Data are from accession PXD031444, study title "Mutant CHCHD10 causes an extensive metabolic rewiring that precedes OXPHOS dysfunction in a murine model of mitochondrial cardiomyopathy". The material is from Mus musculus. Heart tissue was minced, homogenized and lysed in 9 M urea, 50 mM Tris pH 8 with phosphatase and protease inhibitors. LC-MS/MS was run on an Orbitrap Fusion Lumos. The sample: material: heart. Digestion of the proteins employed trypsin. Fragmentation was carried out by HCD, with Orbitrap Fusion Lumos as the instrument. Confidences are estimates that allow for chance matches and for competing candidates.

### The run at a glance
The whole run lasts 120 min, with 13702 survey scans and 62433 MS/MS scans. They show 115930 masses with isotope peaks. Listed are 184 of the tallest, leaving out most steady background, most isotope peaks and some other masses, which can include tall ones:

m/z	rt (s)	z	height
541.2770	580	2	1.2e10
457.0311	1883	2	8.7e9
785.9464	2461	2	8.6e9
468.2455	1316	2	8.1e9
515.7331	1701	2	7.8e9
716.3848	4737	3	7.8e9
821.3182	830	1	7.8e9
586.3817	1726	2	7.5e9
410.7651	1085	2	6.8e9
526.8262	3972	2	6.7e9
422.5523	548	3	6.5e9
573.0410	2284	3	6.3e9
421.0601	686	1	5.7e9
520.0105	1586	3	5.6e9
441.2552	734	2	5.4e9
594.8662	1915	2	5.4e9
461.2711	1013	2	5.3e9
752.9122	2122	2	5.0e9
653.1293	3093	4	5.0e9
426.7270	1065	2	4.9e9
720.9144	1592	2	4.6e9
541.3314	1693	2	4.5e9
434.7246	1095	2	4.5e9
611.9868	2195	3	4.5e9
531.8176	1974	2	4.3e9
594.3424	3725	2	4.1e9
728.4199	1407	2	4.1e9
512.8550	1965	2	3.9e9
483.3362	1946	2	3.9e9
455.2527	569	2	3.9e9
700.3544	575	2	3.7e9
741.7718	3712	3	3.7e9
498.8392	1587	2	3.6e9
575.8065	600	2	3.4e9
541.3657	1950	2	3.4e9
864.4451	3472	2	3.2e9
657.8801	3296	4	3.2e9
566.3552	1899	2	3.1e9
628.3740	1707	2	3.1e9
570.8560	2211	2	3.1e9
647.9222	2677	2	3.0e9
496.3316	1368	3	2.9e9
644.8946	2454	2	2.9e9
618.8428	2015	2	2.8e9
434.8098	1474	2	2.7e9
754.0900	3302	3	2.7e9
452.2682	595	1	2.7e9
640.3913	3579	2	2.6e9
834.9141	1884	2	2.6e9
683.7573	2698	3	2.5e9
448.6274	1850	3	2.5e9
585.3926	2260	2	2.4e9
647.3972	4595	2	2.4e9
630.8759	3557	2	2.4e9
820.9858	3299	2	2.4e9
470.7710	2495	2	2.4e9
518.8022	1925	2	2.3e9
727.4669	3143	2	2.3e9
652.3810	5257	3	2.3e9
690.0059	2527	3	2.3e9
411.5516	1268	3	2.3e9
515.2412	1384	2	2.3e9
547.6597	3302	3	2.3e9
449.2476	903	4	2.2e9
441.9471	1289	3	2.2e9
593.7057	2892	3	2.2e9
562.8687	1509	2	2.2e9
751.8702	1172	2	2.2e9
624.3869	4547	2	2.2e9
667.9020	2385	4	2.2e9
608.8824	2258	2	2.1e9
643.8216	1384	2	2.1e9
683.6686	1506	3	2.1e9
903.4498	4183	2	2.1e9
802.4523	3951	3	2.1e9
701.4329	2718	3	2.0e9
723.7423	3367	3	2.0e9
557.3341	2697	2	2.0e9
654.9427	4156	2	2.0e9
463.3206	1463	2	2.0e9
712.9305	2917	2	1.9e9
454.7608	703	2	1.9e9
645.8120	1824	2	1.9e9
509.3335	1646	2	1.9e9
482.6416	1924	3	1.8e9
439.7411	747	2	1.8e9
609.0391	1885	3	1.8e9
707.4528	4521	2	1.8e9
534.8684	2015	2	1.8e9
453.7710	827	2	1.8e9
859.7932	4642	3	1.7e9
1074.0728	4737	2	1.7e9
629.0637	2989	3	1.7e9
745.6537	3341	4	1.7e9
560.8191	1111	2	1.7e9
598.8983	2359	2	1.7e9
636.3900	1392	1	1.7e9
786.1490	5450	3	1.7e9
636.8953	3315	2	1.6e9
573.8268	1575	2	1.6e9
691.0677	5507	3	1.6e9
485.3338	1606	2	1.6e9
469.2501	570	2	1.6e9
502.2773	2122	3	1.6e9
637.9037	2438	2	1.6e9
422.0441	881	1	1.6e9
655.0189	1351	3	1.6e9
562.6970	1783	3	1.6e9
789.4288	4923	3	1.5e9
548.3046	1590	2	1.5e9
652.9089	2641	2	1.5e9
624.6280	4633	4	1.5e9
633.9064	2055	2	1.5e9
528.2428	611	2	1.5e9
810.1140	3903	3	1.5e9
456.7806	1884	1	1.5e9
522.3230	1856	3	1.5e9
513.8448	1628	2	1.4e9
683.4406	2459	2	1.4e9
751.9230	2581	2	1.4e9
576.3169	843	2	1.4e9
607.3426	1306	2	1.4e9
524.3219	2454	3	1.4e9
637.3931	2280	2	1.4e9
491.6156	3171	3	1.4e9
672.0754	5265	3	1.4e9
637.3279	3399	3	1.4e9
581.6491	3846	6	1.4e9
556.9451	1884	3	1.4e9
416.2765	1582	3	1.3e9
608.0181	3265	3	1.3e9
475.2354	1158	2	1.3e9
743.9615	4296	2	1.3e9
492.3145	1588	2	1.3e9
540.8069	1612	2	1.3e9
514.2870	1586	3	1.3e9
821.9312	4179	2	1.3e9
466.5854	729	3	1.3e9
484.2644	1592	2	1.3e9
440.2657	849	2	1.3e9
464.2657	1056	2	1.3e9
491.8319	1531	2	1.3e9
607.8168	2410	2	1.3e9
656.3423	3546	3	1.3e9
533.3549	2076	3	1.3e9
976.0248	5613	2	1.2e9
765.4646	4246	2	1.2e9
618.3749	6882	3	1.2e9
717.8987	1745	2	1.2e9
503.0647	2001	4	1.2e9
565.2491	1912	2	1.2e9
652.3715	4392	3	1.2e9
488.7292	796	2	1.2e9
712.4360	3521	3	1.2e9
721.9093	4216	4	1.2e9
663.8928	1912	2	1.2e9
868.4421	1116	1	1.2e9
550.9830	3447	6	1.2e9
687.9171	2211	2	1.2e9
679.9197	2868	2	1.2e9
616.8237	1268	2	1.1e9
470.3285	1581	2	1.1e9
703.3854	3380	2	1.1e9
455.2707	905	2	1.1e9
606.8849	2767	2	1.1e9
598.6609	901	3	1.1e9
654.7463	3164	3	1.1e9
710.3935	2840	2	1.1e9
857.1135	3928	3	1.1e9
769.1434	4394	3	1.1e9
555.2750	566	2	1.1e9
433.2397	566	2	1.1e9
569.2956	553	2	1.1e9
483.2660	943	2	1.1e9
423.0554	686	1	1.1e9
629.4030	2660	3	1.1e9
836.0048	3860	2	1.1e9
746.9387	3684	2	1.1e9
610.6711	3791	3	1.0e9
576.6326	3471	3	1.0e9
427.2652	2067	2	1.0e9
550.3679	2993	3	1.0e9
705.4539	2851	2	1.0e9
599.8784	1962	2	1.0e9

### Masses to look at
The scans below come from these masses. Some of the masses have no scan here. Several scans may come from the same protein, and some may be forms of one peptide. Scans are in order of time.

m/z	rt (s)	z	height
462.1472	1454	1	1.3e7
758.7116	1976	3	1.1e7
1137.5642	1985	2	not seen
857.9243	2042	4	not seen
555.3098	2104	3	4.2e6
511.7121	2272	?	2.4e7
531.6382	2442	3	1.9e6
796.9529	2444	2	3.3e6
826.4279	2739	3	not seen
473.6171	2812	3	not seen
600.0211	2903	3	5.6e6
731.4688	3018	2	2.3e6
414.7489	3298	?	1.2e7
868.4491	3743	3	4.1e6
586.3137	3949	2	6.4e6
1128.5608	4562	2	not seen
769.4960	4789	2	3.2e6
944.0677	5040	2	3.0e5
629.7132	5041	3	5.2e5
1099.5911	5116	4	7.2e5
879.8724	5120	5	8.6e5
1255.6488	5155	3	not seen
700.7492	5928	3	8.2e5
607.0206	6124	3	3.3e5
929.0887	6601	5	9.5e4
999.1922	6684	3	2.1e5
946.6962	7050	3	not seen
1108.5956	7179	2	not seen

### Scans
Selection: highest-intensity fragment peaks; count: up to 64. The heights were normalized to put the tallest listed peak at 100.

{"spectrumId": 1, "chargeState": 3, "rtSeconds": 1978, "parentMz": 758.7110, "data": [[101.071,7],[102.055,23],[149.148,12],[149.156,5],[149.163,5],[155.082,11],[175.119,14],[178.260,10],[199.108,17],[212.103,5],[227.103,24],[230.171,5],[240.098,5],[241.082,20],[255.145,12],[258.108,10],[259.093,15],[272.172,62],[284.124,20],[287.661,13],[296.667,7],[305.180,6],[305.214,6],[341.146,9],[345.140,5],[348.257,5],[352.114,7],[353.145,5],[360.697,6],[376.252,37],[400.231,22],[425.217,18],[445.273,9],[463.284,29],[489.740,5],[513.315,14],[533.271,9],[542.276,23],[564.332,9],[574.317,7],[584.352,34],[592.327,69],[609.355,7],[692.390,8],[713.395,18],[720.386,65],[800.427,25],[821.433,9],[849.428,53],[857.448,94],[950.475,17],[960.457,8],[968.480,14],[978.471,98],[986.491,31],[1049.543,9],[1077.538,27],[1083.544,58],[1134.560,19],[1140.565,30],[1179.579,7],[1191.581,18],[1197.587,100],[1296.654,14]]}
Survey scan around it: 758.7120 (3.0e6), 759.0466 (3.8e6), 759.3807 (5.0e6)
Sequence: [TMTpro]-ASEQEEVGGPEGSEALQPR [99%]
From: Nucleolar protein 3 (Nol3, Q9D1X0)
Fragment annotation:
1197.59: y12
978.47: b6
857.45: y8
592.33: b3
720.39: b4
272.17: y2
1083.54: y10
849.43: b5
376.25: b1
584.35: y5
986.49: y9
1140.57: y11
463.28: b2
1077.54: b7
800.43: y7
227.10: internal PE
102.06: imm E
542.28: y10^2
400.23: y3
241.08: internal EE-H2O
284.12: internal GPE
1134.56: b8
1191.58: b9
713.40: y6
199.11: internal PE-CO
950.48: a6
259.09: internal EE
1296.65: y13
513.32: y4
175.12: y1
968.48: y9-H2O
255.15: y2-NH3
155.08: internal GP
258.11: internal EQ
821.43: a5
564.33: a3
341.15: internal GGPE
445.27: b2-H2O
1049.54: a7
533.27: y10-H2O^2
692.39: a4
960.46: b6-H2O
574.32: b3-H2O
1179.58: y12-H2O
101.07: imm Q
305.21: tag ion
212.10: internal GGP
348.26: a1
240.10: internal EQ-H2O
345.14: internal SEQ

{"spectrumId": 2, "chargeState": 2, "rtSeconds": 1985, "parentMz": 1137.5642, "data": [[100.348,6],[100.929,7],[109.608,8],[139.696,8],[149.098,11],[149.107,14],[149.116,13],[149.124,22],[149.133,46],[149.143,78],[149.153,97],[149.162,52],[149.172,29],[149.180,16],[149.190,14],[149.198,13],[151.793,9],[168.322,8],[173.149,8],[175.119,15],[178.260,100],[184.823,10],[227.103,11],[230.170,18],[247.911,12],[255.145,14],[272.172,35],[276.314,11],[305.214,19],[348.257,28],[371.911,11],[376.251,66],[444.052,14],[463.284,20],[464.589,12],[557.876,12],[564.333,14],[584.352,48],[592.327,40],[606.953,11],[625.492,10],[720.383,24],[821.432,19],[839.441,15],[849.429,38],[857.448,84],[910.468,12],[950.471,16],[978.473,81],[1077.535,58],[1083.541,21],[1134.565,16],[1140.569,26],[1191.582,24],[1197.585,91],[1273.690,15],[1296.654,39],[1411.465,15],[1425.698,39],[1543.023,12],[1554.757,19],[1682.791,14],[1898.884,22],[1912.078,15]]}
Same neutral mass as scan 1, in a different charge state and at about the same time. Recurring here: scan 1's y1, y2, y5, y8, y10, y11, y12 and y13.
Sequence: [TMTpro]-ASEQEEVGGPEGSEALQPR [99%]
From: Nucleolar protein 3 (Nol3, Q9D1X0)
Fragment annotation:
1197.59: y12
857.45: y8
978.47: b6
376.25: b1
1077.54: b7
584.35: y5
592.33: b3
1296.65: y13
1425.70: y14
849.43: b5
272.17: y2
348.26: a1
1140.57: y11
720.38: b4
1191.58: b9
1898.88: y18
1083.54: y10
463.28: b2
305.21: tag ion
821.43: a5
950.47: a6
1134.57: b8
175.12: y1
839.44: y8-H2O
564.33: a3
1682.79: y16
255.15: y2-NH3
227.10: internal PE

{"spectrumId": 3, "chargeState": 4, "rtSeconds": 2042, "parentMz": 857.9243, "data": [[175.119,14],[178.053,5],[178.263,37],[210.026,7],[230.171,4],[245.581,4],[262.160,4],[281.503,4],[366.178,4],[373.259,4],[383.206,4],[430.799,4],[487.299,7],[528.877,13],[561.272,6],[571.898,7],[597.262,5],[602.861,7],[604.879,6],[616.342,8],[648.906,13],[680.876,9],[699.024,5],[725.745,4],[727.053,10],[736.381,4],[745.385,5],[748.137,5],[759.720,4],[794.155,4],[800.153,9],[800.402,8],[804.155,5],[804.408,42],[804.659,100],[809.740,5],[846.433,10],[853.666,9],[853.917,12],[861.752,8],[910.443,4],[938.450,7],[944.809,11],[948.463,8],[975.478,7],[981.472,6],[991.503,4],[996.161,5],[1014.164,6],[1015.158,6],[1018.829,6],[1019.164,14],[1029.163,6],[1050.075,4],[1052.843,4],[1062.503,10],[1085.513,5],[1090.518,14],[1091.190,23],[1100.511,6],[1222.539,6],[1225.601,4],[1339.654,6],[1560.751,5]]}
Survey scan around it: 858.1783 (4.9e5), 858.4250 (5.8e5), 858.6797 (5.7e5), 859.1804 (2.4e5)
Sequence: [Acetyl]-GDPERPEAARPEK[TMTpro]GEQLC[Carbamidomethyl]SETEENVVR [90%]
From: Ribonucleoside-diphosphate reductase subunit M2 B (Rrm2b, Q6PEE3)
Fragment annotation:
804.66: y25^4 isotope
804.41: y25^4
175.12: y1
853.92: parent-NH3^4 isotope
944.81: y22^3
1062.50: y9
846.43: y7
853.67: parent-NH3^4
861.75: b20^3
616.34: y5
975.48: y8
938.45: b22^3
487.30: y4
1222.54: y10
981.47: b23^3
561.27: b10^2
745.39: y6
597.26: b5
1085.51: b26^3
373.26: y3
736.38: b17^3
383.21: internal PER

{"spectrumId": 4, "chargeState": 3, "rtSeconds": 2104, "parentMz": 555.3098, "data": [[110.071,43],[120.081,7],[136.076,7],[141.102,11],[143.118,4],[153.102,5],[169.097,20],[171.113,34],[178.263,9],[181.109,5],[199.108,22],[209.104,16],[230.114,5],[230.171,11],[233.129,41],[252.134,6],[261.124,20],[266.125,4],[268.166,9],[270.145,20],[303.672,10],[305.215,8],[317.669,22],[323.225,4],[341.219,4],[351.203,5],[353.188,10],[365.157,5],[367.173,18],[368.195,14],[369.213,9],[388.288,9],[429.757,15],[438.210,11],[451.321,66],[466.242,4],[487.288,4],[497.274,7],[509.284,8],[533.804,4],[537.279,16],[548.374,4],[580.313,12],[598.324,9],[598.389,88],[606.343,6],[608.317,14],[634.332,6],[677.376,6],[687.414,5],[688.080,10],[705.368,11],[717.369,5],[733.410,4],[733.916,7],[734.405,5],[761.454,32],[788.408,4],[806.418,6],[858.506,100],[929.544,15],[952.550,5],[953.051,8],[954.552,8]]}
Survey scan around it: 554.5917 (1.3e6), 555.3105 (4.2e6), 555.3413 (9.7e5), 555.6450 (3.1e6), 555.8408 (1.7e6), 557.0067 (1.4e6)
Sequence: [TMTpro]-DVDTAFLM[Oxidation]K[TMTpro] [75%] or none of these [25%]
Fragment annotation:
858.51: y4
451.32: y1
929.54: y5
429.76: y4^2
305.22: tag ion
120.08: imm F
806.42: b5
606.34: a3
634.33: b3
717.37: b4-H2O
788.41: b5-H2O

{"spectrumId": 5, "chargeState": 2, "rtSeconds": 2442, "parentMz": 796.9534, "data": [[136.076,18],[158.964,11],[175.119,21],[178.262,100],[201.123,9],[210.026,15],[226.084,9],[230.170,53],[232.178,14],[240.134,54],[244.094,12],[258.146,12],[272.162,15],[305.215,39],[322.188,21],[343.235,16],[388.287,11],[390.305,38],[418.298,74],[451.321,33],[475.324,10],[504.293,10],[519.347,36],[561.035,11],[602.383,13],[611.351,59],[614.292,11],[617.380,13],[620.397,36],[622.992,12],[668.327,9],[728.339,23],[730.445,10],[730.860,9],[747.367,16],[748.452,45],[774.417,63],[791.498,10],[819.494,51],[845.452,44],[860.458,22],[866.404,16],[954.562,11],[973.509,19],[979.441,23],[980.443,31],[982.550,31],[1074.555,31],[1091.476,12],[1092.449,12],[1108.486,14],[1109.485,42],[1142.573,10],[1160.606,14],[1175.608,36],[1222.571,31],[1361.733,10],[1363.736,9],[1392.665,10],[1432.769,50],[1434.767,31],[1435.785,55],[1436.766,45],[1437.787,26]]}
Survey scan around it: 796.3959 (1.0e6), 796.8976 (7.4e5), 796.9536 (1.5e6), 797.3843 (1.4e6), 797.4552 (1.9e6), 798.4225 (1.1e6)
Sequence: [TMTpro]-LTTQAYC[Carbamidomethyl]K[TMTpro] [99%]
From: ER membrane protein complex subunit 8 (Emc8, O70378)
Fragment annotation:
418.30: b1
774.42: y3
611.35: y2
819.49: b5
748.45: b4
845.45: y4
305.22: tag ion
390.31: a1
519.35: b2
1175.61: y7
620.40: b3
451.32: y1
1074.56: y6
982.55: b6
973.51: y5
136.08: imm Y
602.38: b3-H2O
954.56: a6
730.45: b4-H2O
1142.57: b7
791.50: a5

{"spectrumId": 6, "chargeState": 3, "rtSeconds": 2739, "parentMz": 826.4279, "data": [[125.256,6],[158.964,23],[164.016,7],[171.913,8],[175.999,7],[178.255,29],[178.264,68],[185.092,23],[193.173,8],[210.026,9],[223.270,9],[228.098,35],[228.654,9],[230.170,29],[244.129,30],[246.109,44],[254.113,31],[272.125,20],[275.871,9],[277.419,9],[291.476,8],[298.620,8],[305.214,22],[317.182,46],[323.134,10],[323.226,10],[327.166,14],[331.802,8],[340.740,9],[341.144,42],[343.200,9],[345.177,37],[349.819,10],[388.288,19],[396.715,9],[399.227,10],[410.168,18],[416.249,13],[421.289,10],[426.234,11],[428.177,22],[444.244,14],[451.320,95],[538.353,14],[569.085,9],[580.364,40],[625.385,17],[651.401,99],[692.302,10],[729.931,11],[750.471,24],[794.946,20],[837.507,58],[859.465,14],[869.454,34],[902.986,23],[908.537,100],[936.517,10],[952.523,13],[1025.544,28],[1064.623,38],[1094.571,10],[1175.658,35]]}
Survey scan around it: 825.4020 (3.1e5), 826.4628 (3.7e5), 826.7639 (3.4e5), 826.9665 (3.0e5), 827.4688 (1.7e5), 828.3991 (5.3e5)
Sequence: [Acetyl]-AASSSQVSEMK[TMTpro]GVEDSSK[TMTpro] [99%]
From: Proline-rich transmembrane protein 2 (Prrt2, E9PUL5)
Fragment annotation:
451.32: y1
246.11: internal ASS
341.14: b4-H2O
228.10: internal ASS-H2O
869.45: y5
254.11: b3-H2O
244.13: a3
1025.54: y7
185.09: b2
902.99: y11^2
428.18: b5-H2O
305.21: tag ion
794.95: y9^2
272.13: b3
625.39: y3
538.35: y2
859.47: y10^2
952.52: y12^2
1094.57: y15-H2O^2

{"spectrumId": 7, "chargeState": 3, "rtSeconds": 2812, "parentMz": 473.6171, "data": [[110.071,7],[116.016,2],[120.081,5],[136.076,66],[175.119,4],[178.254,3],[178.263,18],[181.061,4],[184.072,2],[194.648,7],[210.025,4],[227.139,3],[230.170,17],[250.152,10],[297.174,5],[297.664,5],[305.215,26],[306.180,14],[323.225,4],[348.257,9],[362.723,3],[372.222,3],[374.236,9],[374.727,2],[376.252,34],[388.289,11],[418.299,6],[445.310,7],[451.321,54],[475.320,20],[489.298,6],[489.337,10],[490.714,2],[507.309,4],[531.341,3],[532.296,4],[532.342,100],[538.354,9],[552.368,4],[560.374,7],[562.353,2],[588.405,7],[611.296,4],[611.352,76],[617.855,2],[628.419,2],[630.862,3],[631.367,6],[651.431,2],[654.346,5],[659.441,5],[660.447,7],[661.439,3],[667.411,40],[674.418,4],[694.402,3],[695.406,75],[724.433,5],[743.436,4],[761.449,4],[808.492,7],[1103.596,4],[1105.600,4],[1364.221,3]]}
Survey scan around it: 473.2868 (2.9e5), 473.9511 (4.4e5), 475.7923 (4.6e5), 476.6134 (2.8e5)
Sequence: [TMTpro]-AVGYIC[Carbamidomethyl]K[TMTpro] [99%]
From: N-acylneuraminate cytidylyltransferase (Cmas, Q99KK2)
Fragment annotation:
532.34: b3
611.35: y2
695.41: b4
136.08: imm Y
451.32: y1
667.41: a4
376.25: b1
305.22: tag ion
475.32: b2
306.18: y2^2
348.26: a1
808.49: b5
724.43: y3
297.66: y2-NH3^2
362.72: y3^2

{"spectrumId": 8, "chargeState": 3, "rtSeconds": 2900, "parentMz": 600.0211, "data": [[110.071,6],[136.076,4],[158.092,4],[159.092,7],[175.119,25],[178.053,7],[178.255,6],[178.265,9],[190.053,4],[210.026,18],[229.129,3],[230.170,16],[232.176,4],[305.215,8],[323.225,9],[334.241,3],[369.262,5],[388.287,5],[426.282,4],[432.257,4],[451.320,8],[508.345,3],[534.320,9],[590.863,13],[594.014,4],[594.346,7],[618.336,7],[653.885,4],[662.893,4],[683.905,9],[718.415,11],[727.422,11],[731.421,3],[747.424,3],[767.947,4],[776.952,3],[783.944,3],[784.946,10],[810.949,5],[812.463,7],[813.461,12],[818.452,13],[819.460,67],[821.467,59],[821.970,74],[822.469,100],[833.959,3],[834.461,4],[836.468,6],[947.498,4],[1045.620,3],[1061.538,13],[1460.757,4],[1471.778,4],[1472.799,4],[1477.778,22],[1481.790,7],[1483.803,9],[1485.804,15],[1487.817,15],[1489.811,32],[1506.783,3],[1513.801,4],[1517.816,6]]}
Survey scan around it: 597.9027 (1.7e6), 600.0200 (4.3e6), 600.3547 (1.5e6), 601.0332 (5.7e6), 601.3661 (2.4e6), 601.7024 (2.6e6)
Sequence: [TMTpro]-K[TMTpro]NESLWSVAR [99%]
From: Glycerol-3-phosphate acyltransferase 1, mitochondrial (Gpam, Q61586)
Fragment annotation:
175.12: y1
818.45: y7
590.86: b5^2
1061.54: y9
718.42: b7-H2O^2
727.42: b7^2
534.32: b4^2
683.91: b6^2
305.22: tag ion
594.35: parent-NH3^3
159.09: imm W
618.34: y5
369.26: b1^2
158.09: y1-NH3
426.28: b2^2
947.50: y8
432.26: y4
594.01: parent-H2O^3
767.95: b8-H2O^2
731.42: y6
229.13: y2-NH3
776.95: b8^2

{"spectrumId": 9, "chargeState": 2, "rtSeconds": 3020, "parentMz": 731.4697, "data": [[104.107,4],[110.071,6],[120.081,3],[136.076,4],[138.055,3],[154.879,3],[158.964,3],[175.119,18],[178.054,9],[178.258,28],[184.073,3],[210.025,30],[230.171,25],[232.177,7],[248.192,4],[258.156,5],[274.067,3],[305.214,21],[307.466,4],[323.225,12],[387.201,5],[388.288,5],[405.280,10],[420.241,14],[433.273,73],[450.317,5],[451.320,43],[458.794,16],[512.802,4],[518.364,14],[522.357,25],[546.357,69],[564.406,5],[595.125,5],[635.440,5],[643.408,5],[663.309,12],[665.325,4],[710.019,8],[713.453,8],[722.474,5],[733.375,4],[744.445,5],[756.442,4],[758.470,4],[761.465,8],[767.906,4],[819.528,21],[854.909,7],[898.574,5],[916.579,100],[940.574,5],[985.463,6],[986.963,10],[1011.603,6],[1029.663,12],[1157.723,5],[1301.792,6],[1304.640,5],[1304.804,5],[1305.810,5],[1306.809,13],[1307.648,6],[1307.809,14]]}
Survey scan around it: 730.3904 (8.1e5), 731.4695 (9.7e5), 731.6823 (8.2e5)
Sequence: [TMTpro]-QLPPSIAK[TMTpro] [99%]
From: Ubiquinone biosynthesis monooxygenase COQ6, mitochondrial (Coq6, Q8R1S0)
Fragment annotation:
916.58: y6
433.27: b1
546.36: b2
451.32: y1
522.36: y2
819.53: y5
305.21: tag ion
458.79: y6^2
518.36: a2
1029.66: y7
405.28: a1
940.57: b6
635.44: y3
643.41: b3
898.57: y6-H2O
722.47: y4

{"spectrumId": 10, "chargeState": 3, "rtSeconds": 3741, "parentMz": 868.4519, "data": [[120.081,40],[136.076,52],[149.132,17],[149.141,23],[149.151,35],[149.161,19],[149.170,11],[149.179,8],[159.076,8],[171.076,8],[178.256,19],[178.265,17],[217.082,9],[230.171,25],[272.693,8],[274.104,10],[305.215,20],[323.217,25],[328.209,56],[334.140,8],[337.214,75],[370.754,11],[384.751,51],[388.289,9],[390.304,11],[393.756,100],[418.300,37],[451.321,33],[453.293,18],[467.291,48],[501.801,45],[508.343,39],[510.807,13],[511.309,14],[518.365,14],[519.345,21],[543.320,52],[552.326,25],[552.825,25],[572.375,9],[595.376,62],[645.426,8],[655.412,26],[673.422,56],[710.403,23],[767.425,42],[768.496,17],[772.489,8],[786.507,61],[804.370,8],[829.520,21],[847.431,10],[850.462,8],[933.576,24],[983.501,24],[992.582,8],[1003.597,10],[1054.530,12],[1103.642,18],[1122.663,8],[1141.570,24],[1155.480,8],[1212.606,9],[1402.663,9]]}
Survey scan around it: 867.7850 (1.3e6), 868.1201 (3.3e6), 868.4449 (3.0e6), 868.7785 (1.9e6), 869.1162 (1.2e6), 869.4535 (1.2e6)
Sequence: [TMTpro]-ATVPIYATGVLTC[Carbamidomethyl]YIQEEDR [60%] or none of these [40%]
From: RAB11-binding protein RELCH (Relch, Q148V7), if the peptide is right
Fragment annotation:
786.51: b5
673.42: b4
136.08: imm Y
655.41: b4-H2O
305.22: tag ion
1103.64: b8-H2O
768.50: b5-H2O
645.43: a4

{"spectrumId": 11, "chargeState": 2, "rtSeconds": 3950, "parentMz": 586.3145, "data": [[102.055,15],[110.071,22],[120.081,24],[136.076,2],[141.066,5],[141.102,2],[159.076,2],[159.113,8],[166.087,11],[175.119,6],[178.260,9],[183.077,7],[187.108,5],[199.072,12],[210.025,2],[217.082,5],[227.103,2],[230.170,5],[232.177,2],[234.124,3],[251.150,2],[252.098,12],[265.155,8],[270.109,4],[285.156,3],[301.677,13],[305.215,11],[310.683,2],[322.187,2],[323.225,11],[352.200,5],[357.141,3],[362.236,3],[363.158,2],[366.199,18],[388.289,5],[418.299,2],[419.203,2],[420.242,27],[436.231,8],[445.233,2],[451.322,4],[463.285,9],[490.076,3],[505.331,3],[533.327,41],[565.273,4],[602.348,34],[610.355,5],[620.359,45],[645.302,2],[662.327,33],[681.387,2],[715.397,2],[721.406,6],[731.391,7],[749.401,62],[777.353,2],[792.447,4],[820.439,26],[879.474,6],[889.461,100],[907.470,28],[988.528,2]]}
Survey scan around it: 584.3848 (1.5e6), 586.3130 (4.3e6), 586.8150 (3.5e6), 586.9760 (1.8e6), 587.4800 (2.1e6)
Sequence: [TMTpro]-DISEASVF [99%]
From: Small ribosomal subunit protein eS26 (Rps26, P62855)
Fragment annotation:
889.46: b6-H2O
749.40: b4
620.36: b3
533.33: b2
602.35: b3-H2O
907.47: b6
420.24: b1
820.44: b5
120.08: imm F
102.06: imm E
199.07: internal SE-H2O
305.22: tag ion
166.09: y1
159.11: internal SV-CO
265.16: y2
731.39: b4-H2O
721.41: a4
879.47: a6
217.08: internal SE
141.07: internal AS-H2O
187.11: internal SV
792.45: a5
505.33: a2
988.53: b7-H2O
159.08: internal AS

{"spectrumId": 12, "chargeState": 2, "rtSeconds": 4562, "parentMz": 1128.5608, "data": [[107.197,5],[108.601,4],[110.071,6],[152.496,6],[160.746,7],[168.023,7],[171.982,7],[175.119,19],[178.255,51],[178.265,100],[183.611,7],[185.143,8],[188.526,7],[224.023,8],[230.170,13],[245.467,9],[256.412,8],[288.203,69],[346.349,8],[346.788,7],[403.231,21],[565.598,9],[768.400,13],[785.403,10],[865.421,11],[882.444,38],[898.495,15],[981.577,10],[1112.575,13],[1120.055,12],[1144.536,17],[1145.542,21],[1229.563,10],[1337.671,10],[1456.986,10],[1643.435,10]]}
Sequence: [TMTpro]-SYETLVDFDNHLDDIR [99%]
From: ER membrane protein complex subunit 8 (Emc8, O70378)
Fragment annotation:
288.20: y2
882.44: y7
403.23: y3
1145.54: y9 isotope
175.12: y1
1144.54: y9
898.50: b5
1112.58: b7
768.40: y6
1120.06: parent-NH3^2
865.42: y7-NH3
785.40: b4
110.07: imm H

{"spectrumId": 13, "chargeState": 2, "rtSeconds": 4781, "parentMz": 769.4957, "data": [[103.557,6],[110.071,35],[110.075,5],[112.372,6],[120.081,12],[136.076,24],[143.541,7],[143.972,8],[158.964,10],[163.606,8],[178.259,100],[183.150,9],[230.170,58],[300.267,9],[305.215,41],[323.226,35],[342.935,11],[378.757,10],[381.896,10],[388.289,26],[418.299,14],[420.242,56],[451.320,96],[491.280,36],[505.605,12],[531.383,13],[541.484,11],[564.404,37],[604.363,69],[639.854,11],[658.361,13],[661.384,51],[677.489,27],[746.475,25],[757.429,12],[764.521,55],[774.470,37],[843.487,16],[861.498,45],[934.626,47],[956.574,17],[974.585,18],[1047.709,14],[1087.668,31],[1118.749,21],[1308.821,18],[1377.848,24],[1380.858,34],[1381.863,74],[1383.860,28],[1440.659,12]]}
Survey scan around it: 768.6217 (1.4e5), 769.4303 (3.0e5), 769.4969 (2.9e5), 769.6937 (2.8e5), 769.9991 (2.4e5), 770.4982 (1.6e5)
Sequence: [TMTpro]-DAIGISLLK[TMTpro] [99%]
From: N-acylneuraminate cytidylyltransferase (Cmas, Q99KK2)
Fragment annotation:
451.32: y1
604.36: b3
420.24: b1
764.52: y4
661.38: b4
934.63: y6
861.50: b6
305.22: tag ion
774.47: b5
564.40: y2
491.28: b2
1087.67: b8
677.49: y3
746.48: a5
1118.75: y8
974.59: b7
956.57: b7-H2O
843.49: b6-H2O
1047.71: y7

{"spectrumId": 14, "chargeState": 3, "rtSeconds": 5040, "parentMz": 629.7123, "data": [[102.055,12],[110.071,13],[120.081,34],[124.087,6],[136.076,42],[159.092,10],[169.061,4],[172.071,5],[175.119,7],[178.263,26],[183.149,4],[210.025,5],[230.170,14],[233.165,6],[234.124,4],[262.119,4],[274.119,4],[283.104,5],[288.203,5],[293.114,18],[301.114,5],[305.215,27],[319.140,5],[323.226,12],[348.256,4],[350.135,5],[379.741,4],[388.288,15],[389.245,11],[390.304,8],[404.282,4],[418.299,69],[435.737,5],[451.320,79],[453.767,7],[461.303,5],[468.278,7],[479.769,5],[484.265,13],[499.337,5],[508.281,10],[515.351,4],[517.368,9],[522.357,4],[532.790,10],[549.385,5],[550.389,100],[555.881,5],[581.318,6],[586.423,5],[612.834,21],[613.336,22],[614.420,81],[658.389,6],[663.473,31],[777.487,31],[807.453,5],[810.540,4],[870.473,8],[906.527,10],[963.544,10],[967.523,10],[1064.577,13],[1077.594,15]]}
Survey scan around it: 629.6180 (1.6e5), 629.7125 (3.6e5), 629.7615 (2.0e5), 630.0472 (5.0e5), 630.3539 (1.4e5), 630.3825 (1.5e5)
Sequence: [TMTpro]-LPVYEGNFIVK[TMTpro] [99%]
From: Lysosomal alpha-mannosidase (Man2b1, O09159)
Fragment annotation:
550.39: y2
614.42: b3
451.32: y1
418.30: b1
136.08: imm Y
120.08: imm F
663.47: y3
777.49: b4
305.22: tag ion
293.11: internal YE
1077.59: b7
102.06: imm E
906.53: b5
963.54: b6
390.30: a1
283.10: internal EGN-H2O
319.14: internal GNF
586.42: a3
350.14: internal YEG
172.07: internal GN
301.11: internal EGN
262.12: internal NF
515.35: b2
810.54: y4
234.12: internal NF-CO

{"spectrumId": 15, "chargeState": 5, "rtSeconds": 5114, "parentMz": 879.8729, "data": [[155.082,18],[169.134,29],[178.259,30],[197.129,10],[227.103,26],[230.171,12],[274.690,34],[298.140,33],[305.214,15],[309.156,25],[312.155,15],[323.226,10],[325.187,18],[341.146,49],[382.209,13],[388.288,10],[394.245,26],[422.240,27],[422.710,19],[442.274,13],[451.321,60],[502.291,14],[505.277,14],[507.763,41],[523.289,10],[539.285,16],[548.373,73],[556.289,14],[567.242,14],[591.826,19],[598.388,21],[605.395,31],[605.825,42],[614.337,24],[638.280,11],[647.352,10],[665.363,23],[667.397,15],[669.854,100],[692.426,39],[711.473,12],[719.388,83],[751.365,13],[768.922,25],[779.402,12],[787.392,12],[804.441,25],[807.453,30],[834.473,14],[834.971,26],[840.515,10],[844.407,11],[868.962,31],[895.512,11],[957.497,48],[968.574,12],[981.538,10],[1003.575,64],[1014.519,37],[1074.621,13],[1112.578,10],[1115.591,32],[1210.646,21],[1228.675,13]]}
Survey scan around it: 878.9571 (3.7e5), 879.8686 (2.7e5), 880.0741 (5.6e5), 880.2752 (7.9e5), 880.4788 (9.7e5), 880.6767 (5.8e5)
Sequence: [TMTpro]-HSEEGLGPVQVVAEIPDQPEALQPGPGITAAPVDSGPK[TMTpro] [99%]
From: Proline-rich transmembrane protein 2 (Prrt2, E9PUL5)
Fragment annotation:
669.85: b10^2
719.39: b11^2
548.37: y2
1003.58: y7
451.32: y1
341.15: internal PDQ
957.50: b6
605.83: b9^2
507.76: b7^2
692.43: y4
1014.52: b7
274.69: y2^2
298.14: internal PEA
605.40: y3
868.96: b14^2
807.45: y5
169.13: internal PV-CO
422.24: internal PGPGI
834.97: y15^2 isotope
227.10: internal PE
309.16: internal PGPG
804.44: b13^2
768.92: b12^2
1210.65: b9
422.71: b5^2
155.08: internal GP
325.19: internal PVQ
539.29: internal PEALQ
312.16: internal PVD
305.21: tag ion
502.29: y7^2
567.24: internal PDQPE
556.29: b8^2
834.47: y15^2
442.27: b1
382.21: internal GPVQ
1074.62: y8
787.39: b4
638.28: internal PDQPEA
844.41: b5
523.29: internal PGPGIT
197.13: internal PV

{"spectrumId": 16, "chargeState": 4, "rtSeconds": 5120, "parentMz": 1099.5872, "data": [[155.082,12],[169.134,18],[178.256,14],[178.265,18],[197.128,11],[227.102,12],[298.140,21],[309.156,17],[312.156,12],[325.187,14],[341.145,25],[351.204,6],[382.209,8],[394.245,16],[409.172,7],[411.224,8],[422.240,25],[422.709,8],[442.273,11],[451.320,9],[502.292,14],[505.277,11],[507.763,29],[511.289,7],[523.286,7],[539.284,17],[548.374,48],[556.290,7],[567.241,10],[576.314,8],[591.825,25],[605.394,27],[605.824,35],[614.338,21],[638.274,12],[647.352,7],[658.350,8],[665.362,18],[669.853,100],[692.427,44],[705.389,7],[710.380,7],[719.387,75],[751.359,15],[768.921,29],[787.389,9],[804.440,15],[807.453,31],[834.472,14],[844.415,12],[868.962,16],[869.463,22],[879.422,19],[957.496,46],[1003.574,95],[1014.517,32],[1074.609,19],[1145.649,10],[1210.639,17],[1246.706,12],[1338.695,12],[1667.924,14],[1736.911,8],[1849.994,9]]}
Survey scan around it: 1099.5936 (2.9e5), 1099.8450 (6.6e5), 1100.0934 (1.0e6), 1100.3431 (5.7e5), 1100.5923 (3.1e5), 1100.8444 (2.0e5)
The same neutral mass as scan 15, at another charge and at about the same time. Recurring here: that scan's y2, y3, y4, y5, y7, y7^2, y8 and y15^2.
Sequence: [TMTpro]-HSEEGLGPVQVVAEIPDQPEALQPGPGITAAPVDSGPK[TMTpro] [99%]
From: Proline-rich transmembrane protein 2 (Prrt2, E9PUL5)
Fragment annotation:
669.85: b10^2
1003.57: y7
719.39: b11^2
548.37: y2
957.50: b6
692.43: y4
605.82: b9^2
1014.52: b7
807.45: y5
507.76: b7^2
768.92: b12^2
605.39: y3
341.15: internal PDQ
422.24: internal PGPGI
869.46: b14^2 isotope
298.14: internal PEA
1074.61: y8
169.13: internal PV-CO
309.16: internal PGPG
1210.64: b9
539.28: internal PEALQ
868.96: b14^2
804.44: b13^2
502.29: y7^2
1667.92: y15
325.19: internal PVQ
834.47: y15^2
227.10: internal PE
312.16: internal PVD
155.08: internal GP
844.42: b5
638.27: internal PDQPEA
1338.70: b10
1246.71: y10
442.27: b1
197.13: internal PV
567.24: internal PDQPE
1145.65: y9
451.32: y1
1849.99: b15
787.39: b4
658.35: b3
1736.91: b14
411.22: internal AEIP
382.21: internal GPVQ
422.71: b5^2
511.29: b2-H2O
523.29: internal PGPGIT
556.29: b8^2
710.38: b11-H2O^2

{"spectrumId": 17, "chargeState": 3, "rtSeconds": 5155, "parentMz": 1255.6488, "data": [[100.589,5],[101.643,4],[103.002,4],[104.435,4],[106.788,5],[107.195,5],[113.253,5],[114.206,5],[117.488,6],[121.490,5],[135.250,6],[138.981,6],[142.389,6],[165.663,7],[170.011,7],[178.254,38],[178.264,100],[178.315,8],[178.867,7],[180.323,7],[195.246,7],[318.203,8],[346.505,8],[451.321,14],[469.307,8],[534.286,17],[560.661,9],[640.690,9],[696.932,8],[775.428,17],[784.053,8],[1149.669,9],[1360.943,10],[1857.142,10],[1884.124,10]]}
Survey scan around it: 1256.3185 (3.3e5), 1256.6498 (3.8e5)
Sequence: unknown

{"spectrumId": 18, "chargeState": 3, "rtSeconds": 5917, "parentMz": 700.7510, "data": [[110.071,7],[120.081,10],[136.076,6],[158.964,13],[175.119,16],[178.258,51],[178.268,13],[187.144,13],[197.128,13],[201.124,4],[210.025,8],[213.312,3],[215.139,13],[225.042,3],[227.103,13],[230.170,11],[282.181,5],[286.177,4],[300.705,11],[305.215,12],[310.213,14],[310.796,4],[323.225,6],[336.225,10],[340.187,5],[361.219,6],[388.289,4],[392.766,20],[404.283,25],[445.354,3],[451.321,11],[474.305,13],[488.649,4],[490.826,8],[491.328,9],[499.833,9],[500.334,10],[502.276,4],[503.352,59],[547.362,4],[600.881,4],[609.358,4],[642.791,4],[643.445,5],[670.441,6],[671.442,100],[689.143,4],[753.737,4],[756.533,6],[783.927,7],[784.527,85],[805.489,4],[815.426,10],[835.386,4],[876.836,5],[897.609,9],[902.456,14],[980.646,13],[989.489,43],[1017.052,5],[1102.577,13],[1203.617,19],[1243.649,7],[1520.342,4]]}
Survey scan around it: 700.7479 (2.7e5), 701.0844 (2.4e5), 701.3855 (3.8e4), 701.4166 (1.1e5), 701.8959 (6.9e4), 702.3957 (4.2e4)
Sequence: [TMTpro]-VVPALITLSSDPEISVR [99%]
From: RAB11-binding protein RELCH (Relch, Q148V7)
Fragment annotation:
671.44: b4
784.53: b5
503.35: b2
989.49: y9
404.28: b1
1203.62: y11
175.12: y1
902.46: y8
197.13: internal VP
474.31: y4
980.65: b7-H2O
227.10: internal PE
215.14: internal IT
187.14: internal IT-CO
1102.58: y10
305.22: tag ion
815.43: y7
897.61: b6
361.22: y3
756.53: a5
282.18: internal PAL
340.19: internal PEI
643.45: a4
201.12: internal LS

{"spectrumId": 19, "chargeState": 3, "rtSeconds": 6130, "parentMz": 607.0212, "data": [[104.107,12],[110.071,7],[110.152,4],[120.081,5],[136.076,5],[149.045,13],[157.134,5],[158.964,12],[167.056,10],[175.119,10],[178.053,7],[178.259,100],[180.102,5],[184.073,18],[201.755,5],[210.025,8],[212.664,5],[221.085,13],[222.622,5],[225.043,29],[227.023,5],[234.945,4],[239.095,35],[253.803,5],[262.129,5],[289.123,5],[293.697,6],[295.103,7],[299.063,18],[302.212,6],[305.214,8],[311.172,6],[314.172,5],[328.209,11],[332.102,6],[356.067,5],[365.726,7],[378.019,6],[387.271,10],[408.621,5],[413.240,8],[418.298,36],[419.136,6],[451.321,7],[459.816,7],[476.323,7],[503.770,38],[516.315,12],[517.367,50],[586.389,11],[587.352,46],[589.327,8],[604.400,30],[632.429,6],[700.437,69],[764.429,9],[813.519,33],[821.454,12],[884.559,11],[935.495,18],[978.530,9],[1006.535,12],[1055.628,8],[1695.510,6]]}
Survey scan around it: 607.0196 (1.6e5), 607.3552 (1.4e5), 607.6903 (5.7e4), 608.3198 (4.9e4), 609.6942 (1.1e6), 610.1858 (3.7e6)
Sequence: [TMTpro]-IVSC[Carbamidomethyl]GNAIIAEVLR [99%]
From: WASH complex subunit 5 (Washc5, Q8C2E7)
Fragment annotation:
700.44: y6
517.37: b2
587.35: y5
418.30: b1
813.52: y7
604.40: b3
935.50: b6
821.45: b5
1006.54: b7
516.32: y4
884.56: y8
586.39: b3-H2O
175.12: y1
387.27: y3
764.43: b4
305.21: tag ion
1055.63: y10
413.24: internal IAEV
332.10: internal C[Carbamidomethyl]GN
419.14: internal SC[Carbamidomethyl]GN
314.17: internal IAE

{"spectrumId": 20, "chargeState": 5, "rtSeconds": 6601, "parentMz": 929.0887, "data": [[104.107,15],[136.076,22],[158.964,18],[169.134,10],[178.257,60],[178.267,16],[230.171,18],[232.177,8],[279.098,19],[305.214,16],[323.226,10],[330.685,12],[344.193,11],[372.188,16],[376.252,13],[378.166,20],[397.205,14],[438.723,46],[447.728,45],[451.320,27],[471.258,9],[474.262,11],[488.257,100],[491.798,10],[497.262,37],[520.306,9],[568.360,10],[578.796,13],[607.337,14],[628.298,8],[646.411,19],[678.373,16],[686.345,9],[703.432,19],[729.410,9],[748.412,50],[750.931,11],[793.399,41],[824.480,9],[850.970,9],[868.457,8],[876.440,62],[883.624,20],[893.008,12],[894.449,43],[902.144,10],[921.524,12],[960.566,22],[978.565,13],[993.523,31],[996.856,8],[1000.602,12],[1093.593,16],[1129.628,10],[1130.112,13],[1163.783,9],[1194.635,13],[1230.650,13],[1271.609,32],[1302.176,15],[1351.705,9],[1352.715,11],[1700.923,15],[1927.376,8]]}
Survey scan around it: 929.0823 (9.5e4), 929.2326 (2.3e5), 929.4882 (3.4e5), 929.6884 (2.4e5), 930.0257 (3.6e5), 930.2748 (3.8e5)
Sequence: [TMTpro]-AGSSADTVYDVVVSGGGLVGSAMAC[Carbamidomethyl]ALGHDIHFHDK[TMTpro]K[TMTpro] [99%]
From: Ubiquinone biosynthesis monooxygenase COQ6, mitochondrial (Coq6, Q8R1S0)
Fragment annotation:
876.44: b7-H2O
894.45: b7
793.40: b6
1271.61: b10
993.52: b8
451.32: y1
136.08: imm Y
378.17: internal VYD
883.62: y2
1093.59: y13^2
678.37: b5
305.21: tag ion
1302.18: y18^2
607.34: b4
1194.64: y15^2
376.25: b1
893.01: y9^2
921.52: y10^2
568.36: y4^2
520.31: b3
1351.71: y19^2
824.48: y8^2
868.46: y18^3

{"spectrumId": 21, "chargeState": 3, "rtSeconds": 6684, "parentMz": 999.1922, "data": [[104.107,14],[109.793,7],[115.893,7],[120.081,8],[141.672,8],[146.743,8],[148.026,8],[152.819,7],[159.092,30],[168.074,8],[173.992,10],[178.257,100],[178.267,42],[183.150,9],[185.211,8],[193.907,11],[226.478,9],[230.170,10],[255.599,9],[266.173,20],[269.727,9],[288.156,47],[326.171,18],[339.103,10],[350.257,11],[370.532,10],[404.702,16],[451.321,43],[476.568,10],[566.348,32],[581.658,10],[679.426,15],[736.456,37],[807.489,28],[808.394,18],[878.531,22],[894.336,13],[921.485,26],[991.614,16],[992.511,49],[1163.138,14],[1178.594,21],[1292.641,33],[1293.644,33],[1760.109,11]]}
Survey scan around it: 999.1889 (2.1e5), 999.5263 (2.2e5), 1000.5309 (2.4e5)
Sequence: [TMTpro]-QC[Carbamidomethyl]NTLAWNPLDSNWLAAGLDK[TMTpro] [99%]
From: GATOR2 complex protein MIOS (Mios, Q8VE19)
Fragment annotation:
992.51: b6
451.32: y1
736.46: y4
1293.64: b8 isotope
1292.64: b8
566.35: y2
159.09: imm W
807.49: y5
921.49: b5
878.53: y6
1178.59: b7
326.17: internal PLD
808.39: b4
991.61: y7
679.43: y3

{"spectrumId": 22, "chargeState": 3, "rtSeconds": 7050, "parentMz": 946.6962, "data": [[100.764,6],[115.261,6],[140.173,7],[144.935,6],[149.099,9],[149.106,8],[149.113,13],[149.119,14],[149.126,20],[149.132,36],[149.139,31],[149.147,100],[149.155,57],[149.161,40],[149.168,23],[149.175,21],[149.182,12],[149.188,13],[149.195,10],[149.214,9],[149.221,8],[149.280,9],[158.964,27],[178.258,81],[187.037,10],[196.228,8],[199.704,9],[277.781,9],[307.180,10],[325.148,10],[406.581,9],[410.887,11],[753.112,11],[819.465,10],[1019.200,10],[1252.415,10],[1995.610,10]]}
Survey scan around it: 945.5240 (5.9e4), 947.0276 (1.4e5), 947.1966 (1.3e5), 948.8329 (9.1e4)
Sequence: no reliable match

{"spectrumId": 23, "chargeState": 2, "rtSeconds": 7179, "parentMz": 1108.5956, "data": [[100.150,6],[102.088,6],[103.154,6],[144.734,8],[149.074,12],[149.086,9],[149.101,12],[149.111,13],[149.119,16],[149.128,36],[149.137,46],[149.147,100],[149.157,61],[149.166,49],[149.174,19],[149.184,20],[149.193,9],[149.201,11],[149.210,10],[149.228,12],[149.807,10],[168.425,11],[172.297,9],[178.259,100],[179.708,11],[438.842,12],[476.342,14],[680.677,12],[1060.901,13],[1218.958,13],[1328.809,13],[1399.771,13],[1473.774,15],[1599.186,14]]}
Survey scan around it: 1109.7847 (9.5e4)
Sequence: no confident match

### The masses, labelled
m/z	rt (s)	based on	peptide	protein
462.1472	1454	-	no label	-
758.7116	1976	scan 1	[TMTpro]-ASEQEEVGGPEGSEALQPR	Nol3
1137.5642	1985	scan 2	[TMTpro]-ASEQEEVGGPEGSEALQPR	Nol3
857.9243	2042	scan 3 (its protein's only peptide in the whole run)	[Acetyl]-GDPERPEAARPEK[TMTpro]GEQLC[Carbamidomethyl]SETEENVVR	Rrm2b (rests on one peptide)
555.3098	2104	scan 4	[TMTpro]-DVDTAFLM[Oxidation]K[TMTpro] (uncertain)	-
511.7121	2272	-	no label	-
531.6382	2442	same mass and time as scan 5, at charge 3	[TMTpro]-LTTQAYC[Carbamidomethyl]K[TMTpro]	Emc8
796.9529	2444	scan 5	[TMTpro]-LTTQAYC[Carbamidomethyl]K[TMTpro]	Emc8
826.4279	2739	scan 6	[Acetyl]-AASSSQVSEMK[TMTpro]GVEDSSK[TMTpro]	Prrt2
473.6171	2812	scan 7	[TMTpro]-AVGYIC[Carbamidomethyl]K[TMTpro]	Cmas
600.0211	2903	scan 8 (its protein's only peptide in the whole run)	[TMTpro]-K[TMTpro]NESLWSVAR	Gpam (rests on one peptide)
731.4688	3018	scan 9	[TMTpro]-QLPPSIAK[TMTpro]	Coq6
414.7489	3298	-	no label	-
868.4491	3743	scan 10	[TMTpro]-ATVPIYATGVLTC[Carbamidomethyl]YIQEEDR (uncertain)	Relch, if the peptide is right
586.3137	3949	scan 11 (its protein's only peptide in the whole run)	[TMTpro]-DISEASVF	Rps26 (rests on one peptide)
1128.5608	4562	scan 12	[TMTpro]-SYETLVDFDNHLDDIR	Emc8
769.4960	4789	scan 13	[TMTpro]-DAIGISLLK[TMTpro]	Cmas
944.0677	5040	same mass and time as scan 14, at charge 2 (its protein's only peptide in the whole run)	[TMTpro]-LPVYEGNFIVK[TMTpro]	Man2b1 (rests on one peptide)
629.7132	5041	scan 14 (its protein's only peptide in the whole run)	[TMTpro]-LPVYEGNFIVK[TMTpro]	Man2b1 (rests on one peptide)
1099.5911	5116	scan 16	[TMTpro]-HSEEGLGPVQVVAEIPDQPEALQPGPGITAAPVDSGPK[TMTpro]	Prrt2
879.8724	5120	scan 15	[TMTpro]-HSEEGLGPVQVVAEIPDQPEALQPGPGITAAPVDSGPK[TMTpro]	Prrt2
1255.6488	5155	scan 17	no label	-
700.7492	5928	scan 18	[TMTpro]-VVPALITLSSDPEISVR	Relch
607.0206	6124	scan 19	[TMTpro]-IVSC[Carbamidomethyl]GNAIIAEVLR	Washc5
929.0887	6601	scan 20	[TMTpro]-AGSSADTVYDVVVSGGGLVGSAMAC[Carbamidomethyl]ALGHDIHFHDK[TMTpro]K[TMTpro]	Coq6
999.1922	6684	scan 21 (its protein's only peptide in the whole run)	[TMTpro]-QC[Carbamidomethyl]NTLAWNPLDSNWLAAGLDK[TMTpro]	Mios (rests on one peptide)
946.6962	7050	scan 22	no label	-
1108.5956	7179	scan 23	no label	-

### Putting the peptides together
- Scans 5 and 12: 2 peptides of ER membrane protein complex subunit 8 (Emc8, O70378). These scans cover residues 6-13 and 176-191 of its 207 residues.
- Scans 6, 15 and 16: 2 peptides of Proline-rich transmembrane protein 2 (Prrt2, E9PUL5). These scans cover residues 2-19 and 27-64 of its 346 residues.
- Scans 7 and 13: 2 peptides of N-acylneuraminate cytidylyltransferase (Cmas, Q99KK2). These scans cover residues 305-313 and 398-404 of its 432 residues.
- Scans 9 and 20: 2 peptides of Ubiquinone biosynthesis monooxygenase COQ6, mitochondrial (Coq6, Q8R1S0). These scans cover residues 36-72 and 338-345 of its 476 residues.